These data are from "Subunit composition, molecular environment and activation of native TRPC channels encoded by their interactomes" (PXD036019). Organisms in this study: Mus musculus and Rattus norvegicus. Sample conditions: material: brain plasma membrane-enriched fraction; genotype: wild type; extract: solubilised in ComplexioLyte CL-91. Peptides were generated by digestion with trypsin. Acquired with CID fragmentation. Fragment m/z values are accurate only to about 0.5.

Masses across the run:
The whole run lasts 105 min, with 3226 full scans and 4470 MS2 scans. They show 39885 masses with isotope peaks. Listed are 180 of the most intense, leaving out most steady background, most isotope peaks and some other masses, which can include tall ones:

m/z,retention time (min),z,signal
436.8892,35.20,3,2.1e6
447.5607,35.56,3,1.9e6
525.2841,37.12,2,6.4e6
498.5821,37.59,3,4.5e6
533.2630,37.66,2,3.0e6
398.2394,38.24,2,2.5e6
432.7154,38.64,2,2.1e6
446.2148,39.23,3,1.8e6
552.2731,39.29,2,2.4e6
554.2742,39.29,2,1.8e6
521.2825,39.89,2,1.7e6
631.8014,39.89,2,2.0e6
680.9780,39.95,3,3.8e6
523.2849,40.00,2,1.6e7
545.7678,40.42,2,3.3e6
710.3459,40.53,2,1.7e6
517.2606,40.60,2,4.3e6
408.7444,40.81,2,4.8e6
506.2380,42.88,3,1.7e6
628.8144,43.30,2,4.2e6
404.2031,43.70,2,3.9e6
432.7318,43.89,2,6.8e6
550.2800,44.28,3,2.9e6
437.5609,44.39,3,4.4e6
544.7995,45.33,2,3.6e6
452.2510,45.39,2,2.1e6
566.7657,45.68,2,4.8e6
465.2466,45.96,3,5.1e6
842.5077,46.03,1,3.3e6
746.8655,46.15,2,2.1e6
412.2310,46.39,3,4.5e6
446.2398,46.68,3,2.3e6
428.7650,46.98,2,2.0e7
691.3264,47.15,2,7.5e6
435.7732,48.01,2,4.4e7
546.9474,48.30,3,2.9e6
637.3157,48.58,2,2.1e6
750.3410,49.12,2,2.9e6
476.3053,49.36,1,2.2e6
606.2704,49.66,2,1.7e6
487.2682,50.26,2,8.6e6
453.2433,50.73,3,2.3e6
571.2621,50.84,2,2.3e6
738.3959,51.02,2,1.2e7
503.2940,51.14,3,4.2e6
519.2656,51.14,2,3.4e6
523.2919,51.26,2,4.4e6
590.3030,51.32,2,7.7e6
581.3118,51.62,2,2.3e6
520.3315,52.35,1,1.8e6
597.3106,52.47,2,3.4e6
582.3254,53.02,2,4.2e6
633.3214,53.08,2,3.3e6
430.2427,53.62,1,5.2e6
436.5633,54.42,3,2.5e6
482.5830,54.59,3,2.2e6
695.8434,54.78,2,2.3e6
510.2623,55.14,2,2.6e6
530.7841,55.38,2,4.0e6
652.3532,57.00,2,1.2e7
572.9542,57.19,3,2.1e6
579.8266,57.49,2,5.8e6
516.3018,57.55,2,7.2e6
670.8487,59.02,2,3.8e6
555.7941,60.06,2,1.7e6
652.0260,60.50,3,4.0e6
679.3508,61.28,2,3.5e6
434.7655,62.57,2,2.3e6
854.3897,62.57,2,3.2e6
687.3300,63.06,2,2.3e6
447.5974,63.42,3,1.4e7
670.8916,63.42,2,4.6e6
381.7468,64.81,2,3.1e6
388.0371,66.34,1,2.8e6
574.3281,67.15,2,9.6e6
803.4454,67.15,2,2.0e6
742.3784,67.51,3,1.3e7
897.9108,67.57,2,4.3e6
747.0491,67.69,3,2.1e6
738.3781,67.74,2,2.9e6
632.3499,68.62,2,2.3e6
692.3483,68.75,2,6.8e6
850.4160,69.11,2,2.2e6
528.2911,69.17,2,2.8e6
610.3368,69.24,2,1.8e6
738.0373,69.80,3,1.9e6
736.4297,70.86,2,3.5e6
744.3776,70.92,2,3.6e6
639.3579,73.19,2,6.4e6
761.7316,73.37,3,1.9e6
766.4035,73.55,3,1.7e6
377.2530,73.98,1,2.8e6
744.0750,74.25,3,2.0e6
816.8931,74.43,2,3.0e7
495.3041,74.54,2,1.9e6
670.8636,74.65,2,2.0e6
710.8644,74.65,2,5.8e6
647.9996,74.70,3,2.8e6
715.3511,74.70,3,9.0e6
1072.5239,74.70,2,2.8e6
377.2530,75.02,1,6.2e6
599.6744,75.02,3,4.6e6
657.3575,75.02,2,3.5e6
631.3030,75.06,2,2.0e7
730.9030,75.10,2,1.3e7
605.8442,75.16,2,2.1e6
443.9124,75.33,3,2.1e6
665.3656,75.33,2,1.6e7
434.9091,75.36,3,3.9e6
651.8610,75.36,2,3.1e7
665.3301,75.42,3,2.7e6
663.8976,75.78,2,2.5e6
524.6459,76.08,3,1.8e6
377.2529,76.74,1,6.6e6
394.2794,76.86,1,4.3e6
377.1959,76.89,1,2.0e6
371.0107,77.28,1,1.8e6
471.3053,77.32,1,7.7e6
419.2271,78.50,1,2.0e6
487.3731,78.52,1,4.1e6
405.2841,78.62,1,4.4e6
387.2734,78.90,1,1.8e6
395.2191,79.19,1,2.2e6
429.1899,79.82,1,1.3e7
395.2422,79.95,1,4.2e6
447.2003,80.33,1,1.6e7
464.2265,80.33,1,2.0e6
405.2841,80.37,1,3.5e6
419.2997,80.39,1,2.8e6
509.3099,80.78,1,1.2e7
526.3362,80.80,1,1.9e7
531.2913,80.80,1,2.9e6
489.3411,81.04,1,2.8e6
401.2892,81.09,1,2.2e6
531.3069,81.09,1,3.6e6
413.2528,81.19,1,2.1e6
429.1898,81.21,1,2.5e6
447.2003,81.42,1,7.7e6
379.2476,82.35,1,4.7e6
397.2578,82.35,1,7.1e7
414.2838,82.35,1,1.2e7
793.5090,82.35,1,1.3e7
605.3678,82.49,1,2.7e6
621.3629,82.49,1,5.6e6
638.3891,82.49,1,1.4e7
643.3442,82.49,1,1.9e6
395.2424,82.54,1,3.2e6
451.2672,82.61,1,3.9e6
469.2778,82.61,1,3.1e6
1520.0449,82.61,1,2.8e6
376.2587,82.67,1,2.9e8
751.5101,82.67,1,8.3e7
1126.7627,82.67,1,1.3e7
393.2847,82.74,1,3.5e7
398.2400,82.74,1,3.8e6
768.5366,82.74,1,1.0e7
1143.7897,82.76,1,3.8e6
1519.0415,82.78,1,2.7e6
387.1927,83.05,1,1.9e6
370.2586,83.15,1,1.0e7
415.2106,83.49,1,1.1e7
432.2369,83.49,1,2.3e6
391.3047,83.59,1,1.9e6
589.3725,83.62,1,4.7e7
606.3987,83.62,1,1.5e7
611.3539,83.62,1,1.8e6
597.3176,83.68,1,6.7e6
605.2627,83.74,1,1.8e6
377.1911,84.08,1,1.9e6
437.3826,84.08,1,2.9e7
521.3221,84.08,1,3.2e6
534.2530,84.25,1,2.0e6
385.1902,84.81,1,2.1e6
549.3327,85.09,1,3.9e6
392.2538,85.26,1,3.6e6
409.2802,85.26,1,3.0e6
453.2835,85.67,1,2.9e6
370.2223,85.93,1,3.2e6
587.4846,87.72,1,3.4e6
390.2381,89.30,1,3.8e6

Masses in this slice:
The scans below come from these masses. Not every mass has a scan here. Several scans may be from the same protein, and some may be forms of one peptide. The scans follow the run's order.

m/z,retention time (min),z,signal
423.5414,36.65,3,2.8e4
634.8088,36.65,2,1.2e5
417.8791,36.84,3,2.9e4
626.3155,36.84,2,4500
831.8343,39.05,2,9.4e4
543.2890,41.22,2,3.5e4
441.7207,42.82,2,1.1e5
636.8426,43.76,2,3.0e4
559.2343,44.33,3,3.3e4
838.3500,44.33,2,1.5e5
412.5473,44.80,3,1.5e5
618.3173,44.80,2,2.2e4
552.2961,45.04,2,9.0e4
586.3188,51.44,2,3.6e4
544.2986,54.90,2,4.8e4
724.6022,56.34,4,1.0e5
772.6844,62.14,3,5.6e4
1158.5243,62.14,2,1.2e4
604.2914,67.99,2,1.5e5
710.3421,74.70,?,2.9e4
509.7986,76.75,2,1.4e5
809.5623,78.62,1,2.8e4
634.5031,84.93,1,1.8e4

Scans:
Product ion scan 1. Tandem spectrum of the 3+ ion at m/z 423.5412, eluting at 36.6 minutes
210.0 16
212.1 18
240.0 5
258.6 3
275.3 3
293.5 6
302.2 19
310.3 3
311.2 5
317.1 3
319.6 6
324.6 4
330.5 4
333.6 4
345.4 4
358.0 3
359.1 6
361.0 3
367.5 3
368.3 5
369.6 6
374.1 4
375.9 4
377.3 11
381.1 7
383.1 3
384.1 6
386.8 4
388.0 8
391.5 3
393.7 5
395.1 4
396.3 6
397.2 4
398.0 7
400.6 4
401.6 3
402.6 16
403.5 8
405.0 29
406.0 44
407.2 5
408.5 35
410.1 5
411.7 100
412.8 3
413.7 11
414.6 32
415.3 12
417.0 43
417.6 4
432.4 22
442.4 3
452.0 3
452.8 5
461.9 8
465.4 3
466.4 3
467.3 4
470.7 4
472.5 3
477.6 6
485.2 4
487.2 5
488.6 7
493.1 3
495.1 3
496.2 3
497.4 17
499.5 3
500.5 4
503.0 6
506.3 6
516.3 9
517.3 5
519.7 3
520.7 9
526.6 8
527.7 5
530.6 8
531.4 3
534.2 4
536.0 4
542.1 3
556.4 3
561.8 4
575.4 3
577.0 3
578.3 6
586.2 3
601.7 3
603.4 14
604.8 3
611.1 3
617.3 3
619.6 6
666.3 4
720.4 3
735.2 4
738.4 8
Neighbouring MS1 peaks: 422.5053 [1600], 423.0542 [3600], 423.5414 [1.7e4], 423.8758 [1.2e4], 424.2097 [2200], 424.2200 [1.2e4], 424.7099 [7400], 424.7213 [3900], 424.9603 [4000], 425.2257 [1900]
Best hit: EQASSYSLQQK
Confidence: 0.90
Alternative assignments: none
Protein: Mitochondrial potassium channel (Ccdc51, Q3URS9)
Interpreted peaks:
- 275.3: y_2
- 516.3: y_4
- 603.4: y_5
- 302.2: y_5++
- 377.3: b_7++
- 461.9: y_8-H2O++

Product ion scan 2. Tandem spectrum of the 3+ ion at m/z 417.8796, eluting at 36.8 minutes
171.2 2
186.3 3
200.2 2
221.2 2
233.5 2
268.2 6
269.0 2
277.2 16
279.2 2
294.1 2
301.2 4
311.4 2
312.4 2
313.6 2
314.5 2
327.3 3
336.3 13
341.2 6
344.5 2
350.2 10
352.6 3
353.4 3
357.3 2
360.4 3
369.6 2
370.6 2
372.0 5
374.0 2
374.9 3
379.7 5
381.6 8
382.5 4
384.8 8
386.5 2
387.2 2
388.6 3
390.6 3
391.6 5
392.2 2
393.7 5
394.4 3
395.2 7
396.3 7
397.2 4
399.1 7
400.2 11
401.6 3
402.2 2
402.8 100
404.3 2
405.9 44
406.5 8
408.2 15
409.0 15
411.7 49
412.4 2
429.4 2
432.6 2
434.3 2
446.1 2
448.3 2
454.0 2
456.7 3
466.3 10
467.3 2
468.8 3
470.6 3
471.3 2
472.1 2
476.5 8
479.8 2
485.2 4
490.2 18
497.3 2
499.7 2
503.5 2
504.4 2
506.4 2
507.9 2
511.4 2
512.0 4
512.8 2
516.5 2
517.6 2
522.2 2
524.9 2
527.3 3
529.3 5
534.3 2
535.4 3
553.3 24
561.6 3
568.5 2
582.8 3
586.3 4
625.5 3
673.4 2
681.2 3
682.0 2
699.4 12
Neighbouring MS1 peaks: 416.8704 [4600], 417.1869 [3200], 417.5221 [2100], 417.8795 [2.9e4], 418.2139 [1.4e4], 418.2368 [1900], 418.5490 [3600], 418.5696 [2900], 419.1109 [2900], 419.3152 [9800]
Best hit: GKDIDGLSATM[Oxidation]K
Confidence: 0.99
Alternative assignments: none
Protein: Mitochondrial potassium channel (Ccdc51, Q3URS9)
Interpreted peaks:
- 294.1: y_2
- 395.2: y_3
- 466.3: y_4
- 553.3: y_5
- 476.5: y_9++
- 301.2: b_3
- 529.3: b_5
- 586.3: b_6
- 699.4: b_7
- 350.2: b_7++
- 277.2: y_2-NH3 or y_5++
- 467.3: y_4 13C

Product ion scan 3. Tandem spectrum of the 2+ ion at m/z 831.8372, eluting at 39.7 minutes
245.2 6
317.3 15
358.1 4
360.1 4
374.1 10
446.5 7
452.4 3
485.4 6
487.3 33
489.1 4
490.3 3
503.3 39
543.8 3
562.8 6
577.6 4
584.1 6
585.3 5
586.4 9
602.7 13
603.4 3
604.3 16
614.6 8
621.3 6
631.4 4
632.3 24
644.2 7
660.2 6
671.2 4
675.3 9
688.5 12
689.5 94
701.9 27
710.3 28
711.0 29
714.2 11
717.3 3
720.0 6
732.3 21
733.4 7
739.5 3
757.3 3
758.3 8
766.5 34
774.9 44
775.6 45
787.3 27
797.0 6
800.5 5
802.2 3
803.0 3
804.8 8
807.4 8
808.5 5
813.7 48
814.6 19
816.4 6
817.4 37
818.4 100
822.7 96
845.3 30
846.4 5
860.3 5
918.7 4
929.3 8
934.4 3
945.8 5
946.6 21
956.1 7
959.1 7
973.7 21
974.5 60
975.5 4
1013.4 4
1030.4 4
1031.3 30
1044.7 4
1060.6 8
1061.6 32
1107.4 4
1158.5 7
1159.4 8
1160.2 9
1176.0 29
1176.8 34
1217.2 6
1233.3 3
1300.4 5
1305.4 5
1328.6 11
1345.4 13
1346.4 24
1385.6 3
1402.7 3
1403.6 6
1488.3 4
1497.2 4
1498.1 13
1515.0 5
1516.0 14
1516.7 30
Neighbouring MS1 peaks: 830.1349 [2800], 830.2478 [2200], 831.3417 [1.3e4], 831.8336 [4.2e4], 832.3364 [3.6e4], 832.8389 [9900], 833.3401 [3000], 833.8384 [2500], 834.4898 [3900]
Best hit: unassigned

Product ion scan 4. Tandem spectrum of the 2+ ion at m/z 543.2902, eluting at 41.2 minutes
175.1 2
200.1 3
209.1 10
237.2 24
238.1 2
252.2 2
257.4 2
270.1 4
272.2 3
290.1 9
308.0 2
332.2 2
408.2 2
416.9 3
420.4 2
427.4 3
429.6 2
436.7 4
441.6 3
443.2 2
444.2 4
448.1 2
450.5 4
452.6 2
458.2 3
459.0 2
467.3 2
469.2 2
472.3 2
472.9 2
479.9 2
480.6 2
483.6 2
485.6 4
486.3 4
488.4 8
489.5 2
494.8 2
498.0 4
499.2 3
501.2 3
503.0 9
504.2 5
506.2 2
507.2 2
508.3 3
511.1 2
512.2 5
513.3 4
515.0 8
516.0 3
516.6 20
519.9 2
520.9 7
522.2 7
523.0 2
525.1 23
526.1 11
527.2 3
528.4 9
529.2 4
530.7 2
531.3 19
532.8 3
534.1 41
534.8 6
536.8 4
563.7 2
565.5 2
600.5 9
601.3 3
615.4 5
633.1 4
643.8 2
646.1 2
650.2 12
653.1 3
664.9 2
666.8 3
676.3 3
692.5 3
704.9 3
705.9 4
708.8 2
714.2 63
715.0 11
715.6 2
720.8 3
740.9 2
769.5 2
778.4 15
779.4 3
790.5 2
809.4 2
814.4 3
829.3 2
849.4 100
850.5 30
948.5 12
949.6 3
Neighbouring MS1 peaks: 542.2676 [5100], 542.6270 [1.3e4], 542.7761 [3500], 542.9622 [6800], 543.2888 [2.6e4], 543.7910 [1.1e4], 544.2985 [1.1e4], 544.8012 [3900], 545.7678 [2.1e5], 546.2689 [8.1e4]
Best hit: HVAYETLPR
Confidence: 0.99
Alternative assignments: none
Protein: Rhomboid-related protein 3 (Rhbdl3, P58873)
Interpreted peaks:
- 175.1: y_1
- 272.2: y_2
- 486.3: y_4
- 615.4: y_5
- 778.4: y_6
- 849.4: y_7
- 948.5: y_8
- 237.2: b_2
- 814.4: b_7
- 290.1: b_3-H2O
- 209.1: a_2
- 443.2: a_4
- 534.1: prec-H2O++
- 779.4: y_6 13C
- 850.5: y_7 13C
- 949.6: y_8 13C

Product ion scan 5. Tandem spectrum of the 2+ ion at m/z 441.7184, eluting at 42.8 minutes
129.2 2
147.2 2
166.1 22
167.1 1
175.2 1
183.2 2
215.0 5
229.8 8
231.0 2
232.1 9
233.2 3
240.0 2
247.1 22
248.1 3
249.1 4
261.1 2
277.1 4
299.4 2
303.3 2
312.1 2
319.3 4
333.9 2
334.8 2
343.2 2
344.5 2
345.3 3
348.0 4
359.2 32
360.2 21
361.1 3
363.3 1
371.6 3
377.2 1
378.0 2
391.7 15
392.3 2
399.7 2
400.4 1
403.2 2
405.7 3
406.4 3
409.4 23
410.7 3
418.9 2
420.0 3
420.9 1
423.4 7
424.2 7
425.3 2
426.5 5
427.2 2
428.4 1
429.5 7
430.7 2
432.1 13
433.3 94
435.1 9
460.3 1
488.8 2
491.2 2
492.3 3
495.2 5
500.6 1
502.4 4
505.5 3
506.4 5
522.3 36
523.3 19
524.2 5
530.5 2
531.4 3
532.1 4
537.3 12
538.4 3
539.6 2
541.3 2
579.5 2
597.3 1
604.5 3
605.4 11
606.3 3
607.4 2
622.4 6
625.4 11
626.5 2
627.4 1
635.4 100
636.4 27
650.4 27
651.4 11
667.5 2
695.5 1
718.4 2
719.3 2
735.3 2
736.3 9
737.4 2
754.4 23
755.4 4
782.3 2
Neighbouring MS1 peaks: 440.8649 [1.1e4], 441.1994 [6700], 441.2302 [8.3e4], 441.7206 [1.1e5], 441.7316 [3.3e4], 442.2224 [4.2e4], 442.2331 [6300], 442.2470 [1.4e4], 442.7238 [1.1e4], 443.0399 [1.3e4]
Best hit: [Formyl]-TFDRSTK
Confidence: 0.85
Alternative assignments: other (confidence 0.15)
Protein: Glutamate decarboxylase 1 (Gad1, P18088, Rattus norvegicus)
Interpreted peaks:
- 277.1: b_2
- 635.4: b_5
- 736.3: b_6
- 129.2: y_1-H2O
- 249.1: a_2
- 636.4: b_5 13C
- 737.4: b_6 13C

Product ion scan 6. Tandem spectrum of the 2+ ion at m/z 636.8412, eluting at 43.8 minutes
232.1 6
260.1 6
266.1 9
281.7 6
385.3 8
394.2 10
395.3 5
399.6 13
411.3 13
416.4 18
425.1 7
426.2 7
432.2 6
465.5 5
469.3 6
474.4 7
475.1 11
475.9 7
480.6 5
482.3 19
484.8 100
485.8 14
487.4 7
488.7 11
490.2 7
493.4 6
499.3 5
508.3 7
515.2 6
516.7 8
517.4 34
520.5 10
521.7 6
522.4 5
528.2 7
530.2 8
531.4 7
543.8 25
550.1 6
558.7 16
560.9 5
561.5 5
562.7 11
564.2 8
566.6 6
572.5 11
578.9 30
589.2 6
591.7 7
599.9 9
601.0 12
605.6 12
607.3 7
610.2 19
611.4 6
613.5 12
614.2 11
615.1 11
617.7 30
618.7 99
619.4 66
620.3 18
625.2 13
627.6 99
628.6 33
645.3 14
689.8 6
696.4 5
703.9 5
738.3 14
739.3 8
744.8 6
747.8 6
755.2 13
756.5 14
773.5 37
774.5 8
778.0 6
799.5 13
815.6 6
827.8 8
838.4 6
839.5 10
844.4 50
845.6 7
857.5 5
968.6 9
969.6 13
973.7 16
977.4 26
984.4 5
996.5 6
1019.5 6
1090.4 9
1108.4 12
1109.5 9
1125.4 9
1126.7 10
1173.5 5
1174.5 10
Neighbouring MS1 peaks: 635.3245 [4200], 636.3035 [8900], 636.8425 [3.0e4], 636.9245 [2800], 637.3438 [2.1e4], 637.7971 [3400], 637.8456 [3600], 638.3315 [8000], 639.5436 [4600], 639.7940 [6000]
Best hit: EGLEAQQTK[Formyl]LK
Confidence: 0.90
Alternative assignments: none
Protein: Mitochondrial potassium channel (Ccdc51, Q3URS9)
Interpreted peaks:
- 260.1: y_2
- 416.4: y_3
- 517.4: y_4
- 645.3: y_5
- 773.5: y_6
- 844.4: y_7
- 973.7: y_8
- 487.4: y_8++
- 572.5: y_10++
- 857.5: b_8
- 1126.7: b_10
- 499.3: y_4-H2O
- 411.3: b_4-H2O
- 482.3: b_5-H2O
- 611.4: b_6-NH3
- 839.5: b_8-H2O
- 996.5: b_9-NH3
- 756.5: b_7 or y_6-NH3
- 627.6: prec-H2O++
- 774.5: y_6 13C
- 845.6: y_7 13C

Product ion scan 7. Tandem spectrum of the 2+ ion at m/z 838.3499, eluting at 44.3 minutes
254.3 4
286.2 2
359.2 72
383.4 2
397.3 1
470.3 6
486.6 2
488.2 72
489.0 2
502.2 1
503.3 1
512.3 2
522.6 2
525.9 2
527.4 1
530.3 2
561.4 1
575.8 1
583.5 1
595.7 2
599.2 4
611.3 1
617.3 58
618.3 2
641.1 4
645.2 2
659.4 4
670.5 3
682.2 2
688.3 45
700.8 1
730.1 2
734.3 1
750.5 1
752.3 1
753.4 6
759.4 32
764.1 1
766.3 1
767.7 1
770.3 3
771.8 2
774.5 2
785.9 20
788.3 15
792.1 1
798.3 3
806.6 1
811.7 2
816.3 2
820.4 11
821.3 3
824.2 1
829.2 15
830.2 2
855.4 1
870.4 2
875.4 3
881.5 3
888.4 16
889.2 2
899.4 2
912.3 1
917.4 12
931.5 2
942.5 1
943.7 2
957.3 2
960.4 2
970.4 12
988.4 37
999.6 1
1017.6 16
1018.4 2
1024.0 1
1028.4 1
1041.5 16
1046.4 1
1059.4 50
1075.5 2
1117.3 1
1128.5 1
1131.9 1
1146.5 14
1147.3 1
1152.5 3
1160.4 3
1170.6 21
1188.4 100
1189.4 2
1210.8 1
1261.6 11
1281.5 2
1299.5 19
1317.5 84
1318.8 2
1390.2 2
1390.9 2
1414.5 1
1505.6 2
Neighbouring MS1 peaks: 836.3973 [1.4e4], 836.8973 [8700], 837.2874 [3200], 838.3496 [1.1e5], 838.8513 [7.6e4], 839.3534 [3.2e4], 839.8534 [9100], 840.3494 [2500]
Best hit: GLDEDEEEAAEEPRS
Confidence: 0.99
Alternative assignments: none
Protein: InaF motif containing 2 (Inafm2, A0A1L1STD6)
Interpreted peaks:
- 359.2: y_3
- 488.2: y_4
- 617.3: y_5
- 688.3: y_6
- 759.4: y_7
- 888.4: y_8
- 1017.6: y_9
- 1146.5: y_10
- 1261.6: y_11
- 1505.6: y_13
- 753.4: y_13++
- 286.2: b_3
- 530.3: b_5
- 659.4: b_6
- 788.3: b_7
- 917.4: b_8
- 988.4: b_9
- 1059.4: b_10
- 1188.4: b_11
- 1317.5: b_12
- 785.9: b_14++
- 470.3: y_4-H2O
- 599.2: y_5-H2O
- 670.5: y_6-H2O
- 870.4: y_8-H2O
- 641.1: b_6-H2O
- 770.3: b_7-H2O
- 970.4: b_9-H2O
- 1041.5: b_10-H2O
- 1170.6: b_11-H2O
- 1299.5: b_12-H2O
- 1160.4: a_11
- 829.2: prec-H2O++
- 618.3: y_5 13C
- 889.2: y_8 13C
- 1018.4: y_9 13C
- 1147.3: y_10 13C
- 1189.4: b_11 13C

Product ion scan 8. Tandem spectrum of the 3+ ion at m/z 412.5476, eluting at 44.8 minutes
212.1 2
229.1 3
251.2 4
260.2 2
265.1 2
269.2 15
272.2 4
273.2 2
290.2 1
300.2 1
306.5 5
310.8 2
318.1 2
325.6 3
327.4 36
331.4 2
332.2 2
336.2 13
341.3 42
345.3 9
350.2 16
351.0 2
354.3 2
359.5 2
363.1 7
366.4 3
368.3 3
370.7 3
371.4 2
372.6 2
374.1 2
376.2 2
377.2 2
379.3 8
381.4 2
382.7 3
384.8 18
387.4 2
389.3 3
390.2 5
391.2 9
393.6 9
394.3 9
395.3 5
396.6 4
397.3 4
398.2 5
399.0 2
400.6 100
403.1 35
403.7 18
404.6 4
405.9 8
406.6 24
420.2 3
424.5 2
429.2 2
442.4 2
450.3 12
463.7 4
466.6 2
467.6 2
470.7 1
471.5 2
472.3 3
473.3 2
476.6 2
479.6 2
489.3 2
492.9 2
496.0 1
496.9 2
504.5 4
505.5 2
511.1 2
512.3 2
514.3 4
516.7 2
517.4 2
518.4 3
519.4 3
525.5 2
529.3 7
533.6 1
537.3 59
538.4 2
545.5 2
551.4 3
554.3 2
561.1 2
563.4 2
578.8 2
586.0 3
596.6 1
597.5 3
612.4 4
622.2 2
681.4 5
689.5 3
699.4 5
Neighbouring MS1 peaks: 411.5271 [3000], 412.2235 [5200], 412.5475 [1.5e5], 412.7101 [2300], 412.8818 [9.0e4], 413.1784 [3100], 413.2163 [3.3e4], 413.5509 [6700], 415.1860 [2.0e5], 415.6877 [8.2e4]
Against scan 2, the neutral mass is about 16.00 Da lighter. Recurring here: scan 2's b_5, b_7 and b_7++. Shifted by that mass: that scan's y_3 to 379.3, y_4 to 450.3, y_5 to 537.3.
Best hit: GKDIDGLSATMK
Confidence: 0.99
Alternative assignments: none
Protein: Mitochondrial potassium channel (Ccdc51, Q3URS9)
Interpreted peaks:
- 379.3: y_3
- 450.3: y_4
- 537.3: y_5
- 269.2: y_5++
- 529.3: b_5
- 699.4: b_7
- 350.2: b_7++
- 345.3: y_7-H2O++
- 341.3: b_7-H2O++
- 384.8: b_8-H2O++
- 393.6: b_8++ or y_11+++
- 406.6: prec-H2O+++
- 538.4: y_5 13C

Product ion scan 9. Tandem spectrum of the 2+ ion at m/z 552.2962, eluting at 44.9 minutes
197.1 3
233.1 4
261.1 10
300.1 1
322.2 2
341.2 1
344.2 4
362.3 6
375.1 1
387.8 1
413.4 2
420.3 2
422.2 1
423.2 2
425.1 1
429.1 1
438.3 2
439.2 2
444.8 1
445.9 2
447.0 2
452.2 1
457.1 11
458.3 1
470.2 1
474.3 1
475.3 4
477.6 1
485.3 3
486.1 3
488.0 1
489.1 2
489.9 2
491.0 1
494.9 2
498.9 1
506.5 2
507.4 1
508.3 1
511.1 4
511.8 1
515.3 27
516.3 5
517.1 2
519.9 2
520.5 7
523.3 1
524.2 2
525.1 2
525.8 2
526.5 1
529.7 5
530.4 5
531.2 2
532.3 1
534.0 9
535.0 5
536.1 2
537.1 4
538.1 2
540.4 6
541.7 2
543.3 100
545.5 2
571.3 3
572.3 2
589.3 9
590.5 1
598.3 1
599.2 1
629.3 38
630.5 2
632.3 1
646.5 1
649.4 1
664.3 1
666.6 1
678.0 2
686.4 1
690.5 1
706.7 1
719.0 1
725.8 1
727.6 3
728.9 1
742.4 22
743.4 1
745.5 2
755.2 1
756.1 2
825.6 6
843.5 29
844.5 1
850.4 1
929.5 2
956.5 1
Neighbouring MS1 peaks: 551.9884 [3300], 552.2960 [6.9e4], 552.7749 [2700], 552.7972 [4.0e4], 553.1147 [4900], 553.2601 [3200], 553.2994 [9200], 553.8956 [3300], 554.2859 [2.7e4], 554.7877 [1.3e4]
Best hit: M[Oxidation]LTINPSK[Formyl]R
Confidence: 0.80
Alternative assignments: M[Oxidation]LTINPS[Formyl]KR (confidence 0.10)
Positional isomers that this scan does not fully resolve.
Protein: Calcium/calmodulin-dependent protein kinase type II subunit alpha (Camk2a, P11798)
Interpreted peaks (best match):
- 515.3: y_4
- 629.3: y_5
- 742.4: y_6
- 843.5: y_7
- 261.1: b_2
- 362.3: b_3
- 475.3: b_4
- 589.3: b_5
- 344.2: b_3-H2O
- 457.1: b_4-H2O
- 571.3: b_5-H2O
- 233.1: a_2
- 543.3: prec-H2O++
- 458.3: b_4-H2O 13C
- 516.3: y_4 13C
- 630.5: y_5 13C
- 743.4: y_6 13C
- 844.5: y_7 13C

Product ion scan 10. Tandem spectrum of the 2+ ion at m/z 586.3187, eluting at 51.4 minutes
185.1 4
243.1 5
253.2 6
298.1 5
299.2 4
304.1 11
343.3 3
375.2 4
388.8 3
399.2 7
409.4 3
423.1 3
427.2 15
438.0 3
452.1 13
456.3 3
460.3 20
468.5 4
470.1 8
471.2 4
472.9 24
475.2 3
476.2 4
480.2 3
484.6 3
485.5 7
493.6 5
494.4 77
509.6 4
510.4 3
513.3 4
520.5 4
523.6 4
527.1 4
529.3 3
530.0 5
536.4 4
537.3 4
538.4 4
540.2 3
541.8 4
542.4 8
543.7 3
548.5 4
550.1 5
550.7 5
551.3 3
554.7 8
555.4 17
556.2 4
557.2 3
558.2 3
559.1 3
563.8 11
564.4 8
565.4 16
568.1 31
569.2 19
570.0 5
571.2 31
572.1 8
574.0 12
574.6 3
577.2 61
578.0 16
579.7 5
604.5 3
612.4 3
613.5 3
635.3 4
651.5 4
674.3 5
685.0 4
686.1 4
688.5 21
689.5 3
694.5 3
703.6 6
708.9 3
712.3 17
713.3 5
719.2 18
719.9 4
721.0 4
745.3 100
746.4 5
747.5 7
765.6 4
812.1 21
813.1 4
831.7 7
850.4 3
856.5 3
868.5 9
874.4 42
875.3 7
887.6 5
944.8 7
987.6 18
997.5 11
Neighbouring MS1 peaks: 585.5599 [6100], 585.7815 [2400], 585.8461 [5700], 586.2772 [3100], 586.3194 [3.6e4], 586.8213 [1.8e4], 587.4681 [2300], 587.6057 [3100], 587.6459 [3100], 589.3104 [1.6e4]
Best hit: LALEGVEK[Formyl]ER
Confidence: 0.90
Alternative assignments: none
Protein: Microtubule-associated protein RP/EB family member 2 (Mapre2, Q8R001)
Interpreted peaks:
- 304.1: y_2
- 460.3: y_3
- 688.5: y_5
- 745.3: y_6
- 874.4: y_7
- 987.6: y_8
- 494.4: y_8++
- 185.1: b_2
- 298.1: b_3
- 427.2: b_4
- 712.3: b_7
- 868.5: b_8
- 997.5: b_9
- 571.2: y_4-H2O
- 856.5: y_7-H2O
- 565.4: b_6-H2O
- 577.2: prec-H2O++
- 572.1: y_4-H2O 13C
- 689.5: y_5 13C
- 713.3: b_7 13C
- 746.4: y_6 13C
- 875.3: y_7 13C

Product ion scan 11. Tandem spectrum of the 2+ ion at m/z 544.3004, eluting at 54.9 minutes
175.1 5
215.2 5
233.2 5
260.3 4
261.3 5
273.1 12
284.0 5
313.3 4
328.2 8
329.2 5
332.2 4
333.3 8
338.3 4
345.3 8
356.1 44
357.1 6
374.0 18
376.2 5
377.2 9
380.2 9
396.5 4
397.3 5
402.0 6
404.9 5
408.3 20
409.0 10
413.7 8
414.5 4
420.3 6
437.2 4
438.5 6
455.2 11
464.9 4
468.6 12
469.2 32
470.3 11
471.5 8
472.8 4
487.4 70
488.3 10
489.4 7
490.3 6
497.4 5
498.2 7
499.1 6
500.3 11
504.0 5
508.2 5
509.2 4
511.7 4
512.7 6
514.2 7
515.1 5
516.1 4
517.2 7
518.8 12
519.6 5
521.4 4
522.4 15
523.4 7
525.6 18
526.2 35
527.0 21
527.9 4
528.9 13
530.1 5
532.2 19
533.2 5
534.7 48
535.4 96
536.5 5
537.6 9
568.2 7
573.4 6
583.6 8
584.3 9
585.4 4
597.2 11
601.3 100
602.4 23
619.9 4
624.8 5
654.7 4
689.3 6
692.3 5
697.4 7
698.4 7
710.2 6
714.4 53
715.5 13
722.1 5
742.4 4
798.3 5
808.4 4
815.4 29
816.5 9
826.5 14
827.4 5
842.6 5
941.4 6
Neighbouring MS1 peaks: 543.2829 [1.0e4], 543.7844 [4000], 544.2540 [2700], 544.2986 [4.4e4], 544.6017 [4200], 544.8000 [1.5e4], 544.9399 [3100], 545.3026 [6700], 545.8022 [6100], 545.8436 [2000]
Best hit: unassigned

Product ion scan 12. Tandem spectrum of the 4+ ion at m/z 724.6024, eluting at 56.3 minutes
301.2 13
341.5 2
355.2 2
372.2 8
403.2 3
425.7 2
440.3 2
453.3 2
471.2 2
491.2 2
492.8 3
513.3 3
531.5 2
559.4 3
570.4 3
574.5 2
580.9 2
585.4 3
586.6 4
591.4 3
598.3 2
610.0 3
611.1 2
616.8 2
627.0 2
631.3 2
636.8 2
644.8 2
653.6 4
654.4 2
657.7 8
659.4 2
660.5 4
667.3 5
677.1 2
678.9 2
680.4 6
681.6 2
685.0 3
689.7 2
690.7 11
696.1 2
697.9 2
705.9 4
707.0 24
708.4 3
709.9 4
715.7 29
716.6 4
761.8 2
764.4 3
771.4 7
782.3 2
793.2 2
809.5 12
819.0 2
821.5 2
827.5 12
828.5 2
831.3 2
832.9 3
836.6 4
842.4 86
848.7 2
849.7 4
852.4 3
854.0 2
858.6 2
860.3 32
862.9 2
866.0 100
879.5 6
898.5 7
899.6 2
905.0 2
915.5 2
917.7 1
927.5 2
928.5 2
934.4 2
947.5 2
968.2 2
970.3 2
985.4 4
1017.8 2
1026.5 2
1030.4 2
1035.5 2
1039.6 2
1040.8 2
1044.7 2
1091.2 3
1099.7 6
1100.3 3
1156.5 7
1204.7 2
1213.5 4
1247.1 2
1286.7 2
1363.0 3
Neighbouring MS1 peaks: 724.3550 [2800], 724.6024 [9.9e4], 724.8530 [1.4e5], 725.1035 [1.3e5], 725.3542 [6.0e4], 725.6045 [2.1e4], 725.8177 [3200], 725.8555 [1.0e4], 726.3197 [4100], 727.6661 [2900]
Best hit: no confident match

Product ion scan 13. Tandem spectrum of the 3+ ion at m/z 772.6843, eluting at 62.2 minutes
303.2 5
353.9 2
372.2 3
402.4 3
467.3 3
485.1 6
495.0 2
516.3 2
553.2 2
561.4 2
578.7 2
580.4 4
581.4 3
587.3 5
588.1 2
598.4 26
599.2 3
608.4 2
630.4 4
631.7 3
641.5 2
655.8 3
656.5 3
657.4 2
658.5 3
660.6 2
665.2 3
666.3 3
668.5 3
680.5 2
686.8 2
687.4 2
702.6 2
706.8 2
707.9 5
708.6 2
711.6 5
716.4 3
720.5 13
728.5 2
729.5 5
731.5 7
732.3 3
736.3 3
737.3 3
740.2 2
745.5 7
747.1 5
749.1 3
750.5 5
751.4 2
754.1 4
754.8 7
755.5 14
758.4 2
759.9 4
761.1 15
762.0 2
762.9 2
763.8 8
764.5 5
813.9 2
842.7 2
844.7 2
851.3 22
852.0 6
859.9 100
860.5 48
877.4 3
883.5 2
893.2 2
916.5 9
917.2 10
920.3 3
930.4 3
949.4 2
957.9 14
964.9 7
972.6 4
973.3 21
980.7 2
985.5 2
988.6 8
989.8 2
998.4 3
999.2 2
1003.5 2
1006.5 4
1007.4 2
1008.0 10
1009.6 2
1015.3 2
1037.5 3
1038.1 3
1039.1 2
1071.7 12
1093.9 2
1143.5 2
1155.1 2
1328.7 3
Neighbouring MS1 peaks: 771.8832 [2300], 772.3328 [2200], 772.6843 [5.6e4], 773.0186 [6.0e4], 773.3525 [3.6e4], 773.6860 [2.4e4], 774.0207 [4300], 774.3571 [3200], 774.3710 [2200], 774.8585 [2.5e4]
Best hit: EIELLC[Trioxidation]QEHGQENDDLVQR
Confidence: 0.90
Alternative assignments: none
Protein: Microtubule-associated protein RP/EB family member 2 (Mapre2, Q8R001)
Interpreted peaks:
- 303.2: y_2
- 402.4: y_3
- 630.4: y_5
- 745.5: y_6
- 587.3: y_10++
- 859.9: y_14++
- 916.5: y_15++
- 973.3: y_16++
- 372.2: b_3
- 598.4: b_5
- 877.4: b_7
- 1006.5: b_8
- 1143.5: b_9
- 1328.7: b_11
- 729.5: b_12++
- 957.9: b_16++
- 1071.7: b_18++
- 467.3: b_4-H2O
- 580.4: b_5-H2O
- 720.5: y_12++ or b_12-H2O++
- 851.3: y_14-H2O++ or y_14-NH3++
- 599.2: b_5 13C
- 1007.4: b_8 13C

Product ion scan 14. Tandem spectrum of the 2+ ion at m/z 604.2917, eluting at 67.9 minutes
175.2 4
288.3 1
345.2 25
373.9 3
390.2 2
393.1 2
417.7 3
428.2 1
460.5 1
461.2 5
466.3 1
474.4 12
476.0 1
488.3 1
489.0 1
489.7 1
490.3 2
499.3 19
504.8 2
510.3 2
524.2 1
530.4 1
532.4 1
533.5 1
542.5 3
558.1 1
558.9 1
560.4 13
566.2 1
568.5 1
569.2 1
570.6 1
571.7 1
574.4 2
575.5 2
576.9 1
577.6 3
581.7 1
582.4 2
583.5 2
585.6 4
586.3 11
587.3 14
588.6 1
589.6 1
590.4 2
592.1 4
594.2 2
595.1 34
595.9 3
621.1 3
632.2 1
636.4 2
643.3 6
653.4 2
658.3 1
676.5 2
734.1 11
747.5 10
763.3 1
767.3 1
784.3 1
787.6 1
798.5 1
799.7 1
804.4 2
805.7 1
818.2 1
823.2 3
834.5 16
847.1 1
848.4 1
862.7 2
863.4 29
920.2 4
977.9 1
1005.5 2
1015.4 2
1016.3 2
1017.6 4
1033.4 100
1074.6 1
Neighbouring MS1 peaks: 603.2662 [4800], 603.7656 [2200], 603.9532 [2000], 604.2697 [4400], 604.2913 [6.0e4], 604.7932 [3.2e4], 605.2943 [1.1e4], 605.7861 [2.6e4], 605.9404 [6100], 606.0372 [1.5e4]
Best hit: [Gln->pyro-Glu]-QVYSC[Carbamidomethyl]LEGLR
Confidence: 0.99
Alternative assignments: none
Protein: Mitochondrial potassium channel (Ccdc51, Q3URS9)
Interpreted peaks:
- 175.2: y_1
- 345.2: y_3
- 474.4: y_4
- 587.3: y_5
- 747.5: y_6
- 834.5: y_7
- 417.7: y_7++
- 499.3: y_8++
- 461.2: b_4
- 621.1: b_5
- 734.1: b_6
- 863.4: b_7
- 920.2: b_8
- 1033.4: b_9
- 490.3: y_8-H2O++
- 1015.4: b_9-H2O
- 595.1: prec-H2O++
- 1016.3: b_9-H2O 13C

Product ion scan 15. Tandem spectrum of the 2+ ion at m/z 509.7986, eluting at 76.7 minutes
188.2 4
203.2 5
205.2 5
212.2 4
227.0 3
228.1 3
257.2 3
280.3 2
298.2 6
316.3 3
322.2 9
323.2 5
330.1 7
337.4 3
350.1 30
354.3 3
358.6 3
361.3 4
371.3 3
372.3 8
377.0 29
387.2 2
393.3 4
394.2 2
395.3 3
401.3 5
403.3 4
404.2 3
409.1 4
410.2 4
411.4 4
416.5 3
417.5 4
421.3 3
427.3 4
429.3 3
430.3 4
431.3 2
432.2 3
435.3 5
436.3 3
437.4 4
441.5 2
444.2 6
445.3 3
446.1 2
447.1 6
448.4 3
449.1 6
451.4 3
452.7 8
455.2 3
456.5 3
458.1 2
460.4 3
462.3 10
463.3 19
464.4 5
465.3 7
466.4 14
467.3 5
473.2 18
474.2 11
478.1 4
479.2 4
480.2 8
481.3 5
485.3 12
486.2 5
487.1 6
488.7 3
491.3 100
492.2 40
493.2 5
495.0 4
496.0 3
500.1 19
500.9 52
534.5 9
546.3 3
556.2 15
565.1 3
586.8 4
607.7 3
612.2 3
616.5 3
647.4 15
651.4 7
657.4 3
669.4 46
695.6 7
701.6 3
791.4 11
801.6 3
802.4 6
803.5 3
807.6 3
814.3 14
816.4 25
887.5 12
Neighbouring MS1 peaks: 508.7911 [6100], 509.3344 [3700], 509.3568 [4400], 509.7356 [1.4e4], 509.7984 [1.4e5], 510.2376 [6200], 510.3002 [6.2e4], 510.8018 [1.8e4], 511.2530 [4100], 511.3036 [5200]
Best hit: GAVGSLALFAL
Confidence: 0.99
Alternative assignments: none
Protein: Glutathione S-transferase 3, mitochondrial (Mgst3, Q9CPU4)
Interpreted peaks:
- 203.2: y_2
- 350.1: y_3
- 463.3: y_4
- 534.5: y_5
- 647.4: y_6
- 791.4: y_8
- 228.1: b_3
- 372.3: b_5
- 485.3: b_6
- 556.2: b_7
- 669.4: b_8
- 816.4: b_9
- 887.5: b_10
- 354.3: b_5-H2O
- 651.4: b_8-H2O
- 257.2: a_4
- 500.9: prec-H2O++
- 464.4: y_4 13C
- 486.2: b_6 13C

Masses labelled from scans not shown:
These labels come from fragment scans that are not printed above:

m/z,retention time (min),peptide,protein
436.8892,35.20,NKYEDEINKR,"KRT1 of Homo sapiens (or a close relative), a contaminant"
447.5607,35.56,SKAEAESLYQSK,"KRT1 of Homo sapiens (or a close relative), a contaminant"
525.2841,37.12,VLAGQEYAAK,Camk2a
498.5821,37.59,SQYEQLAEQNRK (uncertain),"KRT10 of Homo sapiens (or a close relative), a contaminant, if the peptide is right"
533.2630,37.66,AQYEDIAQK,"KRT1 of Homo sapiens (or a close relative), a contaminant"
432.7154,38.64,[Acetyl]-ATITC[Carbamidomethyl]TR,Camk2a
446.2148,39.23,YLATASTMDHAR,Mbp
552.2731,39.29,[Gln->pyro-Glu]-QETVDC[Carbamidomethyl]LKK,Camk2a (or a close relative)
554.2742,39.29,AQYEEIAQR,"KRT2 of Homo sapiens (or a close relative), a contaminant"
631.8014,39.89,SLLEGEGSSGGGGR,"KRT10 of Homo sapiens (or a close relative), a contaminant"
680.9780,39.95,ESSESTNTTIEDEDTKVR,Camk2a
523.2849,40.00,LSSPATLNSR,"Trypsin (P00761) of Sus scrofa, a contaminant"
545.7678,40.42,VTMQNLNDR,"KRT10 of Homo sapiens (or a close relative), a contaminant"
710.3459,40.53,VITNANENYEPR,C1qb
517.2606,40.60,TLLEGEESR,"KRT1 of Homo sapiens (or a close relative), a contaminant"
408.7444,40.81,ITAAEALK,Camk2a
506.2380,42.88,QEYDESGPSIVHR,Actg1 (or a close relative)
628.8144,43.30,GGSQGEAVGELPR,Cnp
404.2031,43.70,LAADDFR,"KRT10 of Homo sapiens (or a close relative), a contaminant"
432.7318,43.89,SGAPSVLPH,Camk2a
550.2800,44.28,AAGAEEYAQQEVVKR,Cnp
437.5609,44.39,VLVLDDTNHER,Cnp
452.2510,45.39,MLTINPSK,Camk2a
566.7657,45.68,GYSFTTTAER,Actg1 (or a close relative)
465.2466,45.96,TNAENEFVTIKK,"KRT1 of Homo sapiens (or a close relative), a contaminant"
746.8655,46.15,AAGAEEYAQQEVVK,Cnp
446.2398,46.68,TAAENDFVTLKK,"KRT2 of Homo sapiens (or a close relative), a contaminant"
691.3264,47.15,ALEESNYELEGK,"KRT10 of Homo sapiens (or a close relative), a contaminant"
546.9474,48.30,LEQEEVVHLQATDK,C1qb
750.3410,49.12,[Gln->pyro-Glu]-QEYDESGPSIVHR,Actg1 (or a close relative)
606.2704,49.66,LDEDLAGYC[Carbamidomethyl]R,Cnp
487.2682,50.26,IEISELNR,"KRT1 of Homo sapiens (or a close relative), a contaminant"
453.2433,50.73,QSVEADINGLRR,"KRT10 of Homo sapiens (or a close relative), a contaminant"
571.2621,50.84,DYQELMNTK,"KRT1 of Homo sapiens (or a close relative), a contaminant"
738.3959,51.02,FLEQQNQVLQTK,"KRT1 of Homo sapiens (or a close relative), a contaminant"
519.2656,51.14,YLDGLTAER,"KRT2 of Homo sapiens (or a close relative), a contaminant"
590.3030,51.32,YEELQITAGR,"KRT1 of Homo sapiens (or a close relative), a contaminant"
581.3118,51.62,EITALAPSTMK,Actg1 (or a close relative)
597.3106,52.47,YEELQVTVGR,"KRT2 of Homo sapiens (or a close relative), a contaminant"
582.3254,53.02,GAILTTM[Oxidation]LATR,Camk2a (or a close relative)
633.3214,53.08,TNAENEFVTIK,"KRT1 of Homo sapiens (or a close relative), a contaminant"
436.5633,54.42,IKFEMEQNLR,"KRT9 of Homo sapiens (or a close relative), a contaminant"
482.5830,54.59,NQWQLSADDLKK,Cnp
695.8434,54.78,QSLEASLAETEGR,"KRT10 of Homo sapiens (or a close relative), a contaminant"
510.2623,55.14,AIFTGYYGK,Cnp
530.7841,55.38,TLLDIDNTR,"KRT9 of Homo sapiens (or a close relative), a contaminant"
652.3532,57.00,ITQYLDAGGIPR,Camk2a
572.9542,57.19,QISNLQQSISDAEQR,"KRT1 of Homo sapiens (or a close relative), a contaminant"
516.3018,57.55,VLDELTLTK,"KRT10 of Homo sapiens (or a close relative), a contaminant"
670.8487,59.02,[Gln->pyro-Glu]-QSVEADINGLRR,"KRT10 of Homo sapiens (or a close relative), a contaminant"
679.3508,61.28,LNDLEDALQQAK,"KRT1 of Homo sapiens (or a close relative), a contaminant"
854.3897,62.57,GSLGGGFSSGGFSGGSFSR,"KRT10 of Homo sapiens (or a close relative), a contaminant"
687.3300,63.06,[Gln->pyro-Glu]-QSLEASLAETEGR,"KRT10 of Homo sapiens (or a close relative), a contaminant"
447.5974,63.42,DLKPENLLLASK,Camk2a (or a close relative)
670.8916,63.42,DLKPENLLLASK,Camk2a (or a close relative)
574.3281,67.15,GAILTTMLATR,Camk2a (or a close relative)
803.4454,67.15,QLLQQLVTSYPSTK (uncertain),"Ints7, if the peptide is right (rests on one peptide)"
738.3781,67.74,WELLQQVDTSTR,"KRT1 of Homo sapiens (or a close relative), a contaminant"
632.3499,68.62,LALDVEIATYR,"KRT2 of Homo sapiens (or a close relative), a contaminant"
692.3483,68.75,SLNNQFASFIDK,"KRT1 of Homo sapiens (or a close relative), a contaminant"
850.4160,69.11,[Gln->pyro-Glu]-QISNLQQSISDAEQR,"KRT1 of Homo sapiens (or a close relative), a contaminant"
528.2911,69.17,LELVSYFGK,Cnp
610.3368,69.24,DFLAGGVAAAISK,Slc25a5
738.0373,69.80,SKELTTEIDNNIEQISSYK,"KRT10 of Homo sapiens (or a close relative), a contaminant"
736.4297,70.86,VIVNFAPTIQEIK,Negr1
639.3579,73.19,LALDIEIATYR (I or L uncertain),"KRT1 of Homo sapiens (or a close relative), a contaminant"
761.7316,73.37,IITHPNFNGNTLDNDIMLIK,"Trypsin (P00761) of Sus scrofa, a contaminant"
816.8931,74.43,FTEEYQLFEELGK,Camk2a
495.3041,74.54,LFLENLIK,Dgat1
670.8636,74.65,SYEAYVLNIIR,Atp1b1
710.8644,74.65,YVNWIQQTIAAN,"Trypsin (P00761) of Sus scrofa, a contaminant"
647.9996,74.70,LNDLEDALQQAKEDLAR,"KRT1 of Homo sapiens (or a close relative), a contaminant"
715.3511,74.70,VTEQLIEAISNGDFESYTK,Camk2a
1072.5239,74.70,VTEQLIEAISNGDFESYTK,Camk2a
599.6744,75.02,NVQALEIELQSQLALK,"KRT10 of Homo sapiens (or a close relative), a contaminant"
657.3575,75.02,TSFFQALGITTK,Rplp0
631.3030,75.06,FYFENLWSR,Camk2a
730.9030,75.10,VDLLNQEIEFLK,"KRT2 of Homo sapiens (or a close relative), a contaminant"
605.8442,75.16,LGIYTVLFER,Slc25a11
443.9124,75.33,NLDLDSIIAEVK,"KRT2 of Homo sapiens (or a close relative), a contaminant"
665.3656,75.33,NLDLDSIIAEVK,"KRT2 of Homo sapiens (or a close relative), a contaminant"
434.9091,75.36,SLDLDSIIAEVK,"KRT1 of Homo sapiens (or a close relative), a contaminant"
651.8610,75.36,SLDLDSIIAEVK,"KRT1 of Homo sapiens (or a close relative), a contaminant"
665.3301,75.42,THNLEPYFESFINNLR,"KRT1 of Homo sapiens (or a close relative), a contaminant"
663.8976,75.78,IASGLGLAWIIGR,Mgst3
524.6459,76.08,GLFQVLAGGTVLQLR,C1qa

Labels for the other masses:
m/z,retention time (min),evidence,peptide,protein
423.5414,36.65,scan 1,EQASSYSLQQK,Ccdc51
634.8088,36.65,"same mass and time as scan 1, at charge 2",EQASSYSLQQK,Ccdc51
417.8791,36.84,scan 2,GKDIDGLSATM[Oxidation]K,Ccdc51
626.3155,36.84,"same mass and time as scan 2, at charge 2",GKDIDGLSATM[Oxidation]K,Ccdc51
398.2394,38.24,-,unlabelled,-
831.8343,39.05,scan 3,unlabelled,-
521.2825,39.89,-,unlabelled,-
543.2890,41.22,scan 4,HVAYETLPR,Rhbdl3
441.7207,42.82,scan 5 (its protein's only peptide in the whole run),[Formyl]-TFDRSTK,Gad1 (rests on one peptide)
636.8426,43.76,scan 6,EGLEAQQTK[Formyl]LK,Ccdc51
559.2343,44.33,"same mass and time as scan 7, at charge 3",GLDEDEEEAAEEPRS,Inafm2
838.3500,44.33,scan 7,GLDEDEEEAAEEPRS,Inafm2
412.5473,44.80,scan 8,GKDIDGLSATMK,Ccdc51
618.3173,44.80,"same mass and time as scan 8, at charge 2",GKDIDGLSATMK,Ccdc51
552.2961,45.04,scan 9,M[Oxidation]LTINPSK[Formyl]R (site uncertain),Camk2a
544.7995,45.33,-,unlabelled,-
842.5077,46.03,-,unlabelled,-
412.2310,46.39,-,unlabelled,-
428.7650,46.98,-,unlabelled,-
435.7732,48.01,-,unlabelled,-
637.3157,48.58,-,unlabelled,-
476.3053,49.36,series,"likely an ethoxylated polymer, in a series with steps of C2H4O",-
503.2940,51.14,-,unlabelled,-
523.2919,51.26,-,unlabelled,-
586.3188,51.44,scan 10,LALEGVEK[Formyl]ER,Mapre2
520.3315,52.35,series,"likely an ethoxylated polymer, in a series with steps of C2H4O",-
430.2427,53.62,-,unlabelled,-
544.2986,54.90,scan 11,unlabelled,-
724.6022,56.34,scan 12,unlabelled,-
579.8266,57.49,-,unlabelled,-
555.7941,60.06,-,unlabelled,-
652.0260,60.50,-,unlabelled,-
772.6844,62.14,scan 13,EIELLC[Trioxidation]QEHGQENDDLVQR,Mapre2
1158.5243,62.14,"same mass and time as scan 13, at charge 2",EIELLC[Trioxidation]QEHGQENDDLVQR,Mapre2
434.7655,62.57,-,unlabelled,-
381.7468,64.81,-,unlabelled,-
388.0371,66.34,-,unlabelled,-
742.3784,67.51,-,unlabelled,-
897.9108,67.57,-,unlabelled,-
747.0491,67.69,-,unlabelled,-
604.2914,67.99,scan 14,[Gln->pyro-Glu]-QVYSC[Carbamidomethyl]LEGLR,Ccdc51
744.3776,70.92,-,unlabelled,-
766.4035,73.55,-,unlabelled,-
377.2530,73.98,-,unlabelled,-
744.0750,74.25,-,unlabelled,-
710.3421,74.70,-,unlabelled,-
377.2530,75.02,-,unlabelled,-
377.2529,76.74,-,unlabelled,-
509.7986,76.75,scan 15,GAVGSLALFAL,Mgst3
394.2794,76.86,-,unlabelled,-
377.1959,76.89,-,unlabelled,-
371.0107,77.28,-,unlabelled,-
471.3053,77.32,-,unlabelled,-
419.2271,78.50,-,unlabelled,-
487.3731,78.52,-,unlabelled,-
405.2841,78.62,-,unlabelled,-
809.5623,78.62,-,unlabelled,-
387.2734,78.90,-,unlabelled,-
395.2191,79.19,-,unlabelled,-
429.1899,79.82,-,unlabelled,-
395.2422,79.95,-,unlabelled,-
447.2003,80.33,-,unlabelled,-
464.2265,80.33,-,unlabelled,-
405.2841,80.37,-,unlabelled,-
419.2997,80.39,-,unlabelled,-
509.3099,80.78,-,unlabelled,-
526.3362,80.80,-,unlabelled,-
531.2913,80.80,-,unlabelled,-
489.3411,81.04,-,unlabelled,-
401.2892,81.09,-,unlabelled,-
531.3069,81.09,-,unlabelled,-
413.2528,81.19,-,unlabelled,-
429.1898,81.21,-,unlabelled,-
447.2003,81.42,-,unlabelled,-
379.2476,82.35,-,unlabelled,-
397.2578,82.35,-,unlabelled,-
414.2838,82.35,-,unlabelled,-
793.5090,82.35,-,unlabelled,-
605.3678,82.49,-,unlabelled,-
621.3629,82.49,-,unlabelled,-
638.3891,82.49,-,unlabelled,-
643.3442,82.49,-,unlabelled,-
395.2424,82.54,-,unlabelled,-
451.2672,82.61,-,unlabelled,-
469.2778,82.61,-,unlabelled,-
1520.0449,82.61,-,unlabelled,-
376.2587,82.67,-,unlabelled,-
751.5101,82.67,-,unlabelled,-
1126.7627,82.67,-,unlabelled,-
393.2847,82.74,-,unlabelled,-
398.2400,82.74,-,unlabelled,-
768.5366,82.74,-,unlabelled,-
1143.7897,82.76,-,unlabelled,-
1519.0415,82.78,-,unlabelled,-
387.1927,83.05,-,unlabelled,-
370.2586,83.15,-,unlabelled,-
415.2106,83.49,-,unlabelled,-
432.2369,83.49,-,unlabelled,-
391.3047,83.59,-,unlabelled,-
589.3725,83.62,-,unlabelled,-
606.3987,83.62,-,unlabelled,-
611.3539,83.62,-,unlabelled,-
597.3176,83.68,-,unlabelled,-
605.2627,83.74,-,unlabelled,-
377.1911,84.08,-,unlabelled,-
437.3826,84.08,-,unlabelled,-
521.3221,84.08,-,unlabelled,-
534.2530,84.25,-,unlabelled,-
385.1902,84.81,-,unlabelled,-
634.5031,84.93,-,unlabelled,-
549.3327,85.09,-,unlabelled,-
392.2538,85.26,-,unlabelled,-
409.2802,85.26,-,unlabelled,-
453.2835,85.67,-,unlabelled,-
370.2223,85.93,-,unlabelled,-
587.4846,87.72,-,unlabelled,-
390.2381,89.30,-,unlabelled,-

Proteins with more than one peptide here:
- Scans 1, 2, 6, 8 and 14: 4 peptides of Mitochondrial potassium channel (Ccdc51, Q3URS9). These scans cover residues 118-128, 247-257, 288-299 and 307-316 of its 406 residues.
- Scans 10 and 13: 2 peptides of Microtubule-associated protein RP/EB family member 2 (Mapre2, Q8R001). These scans cover residues 255-264 and 273-291 of its 326 residues.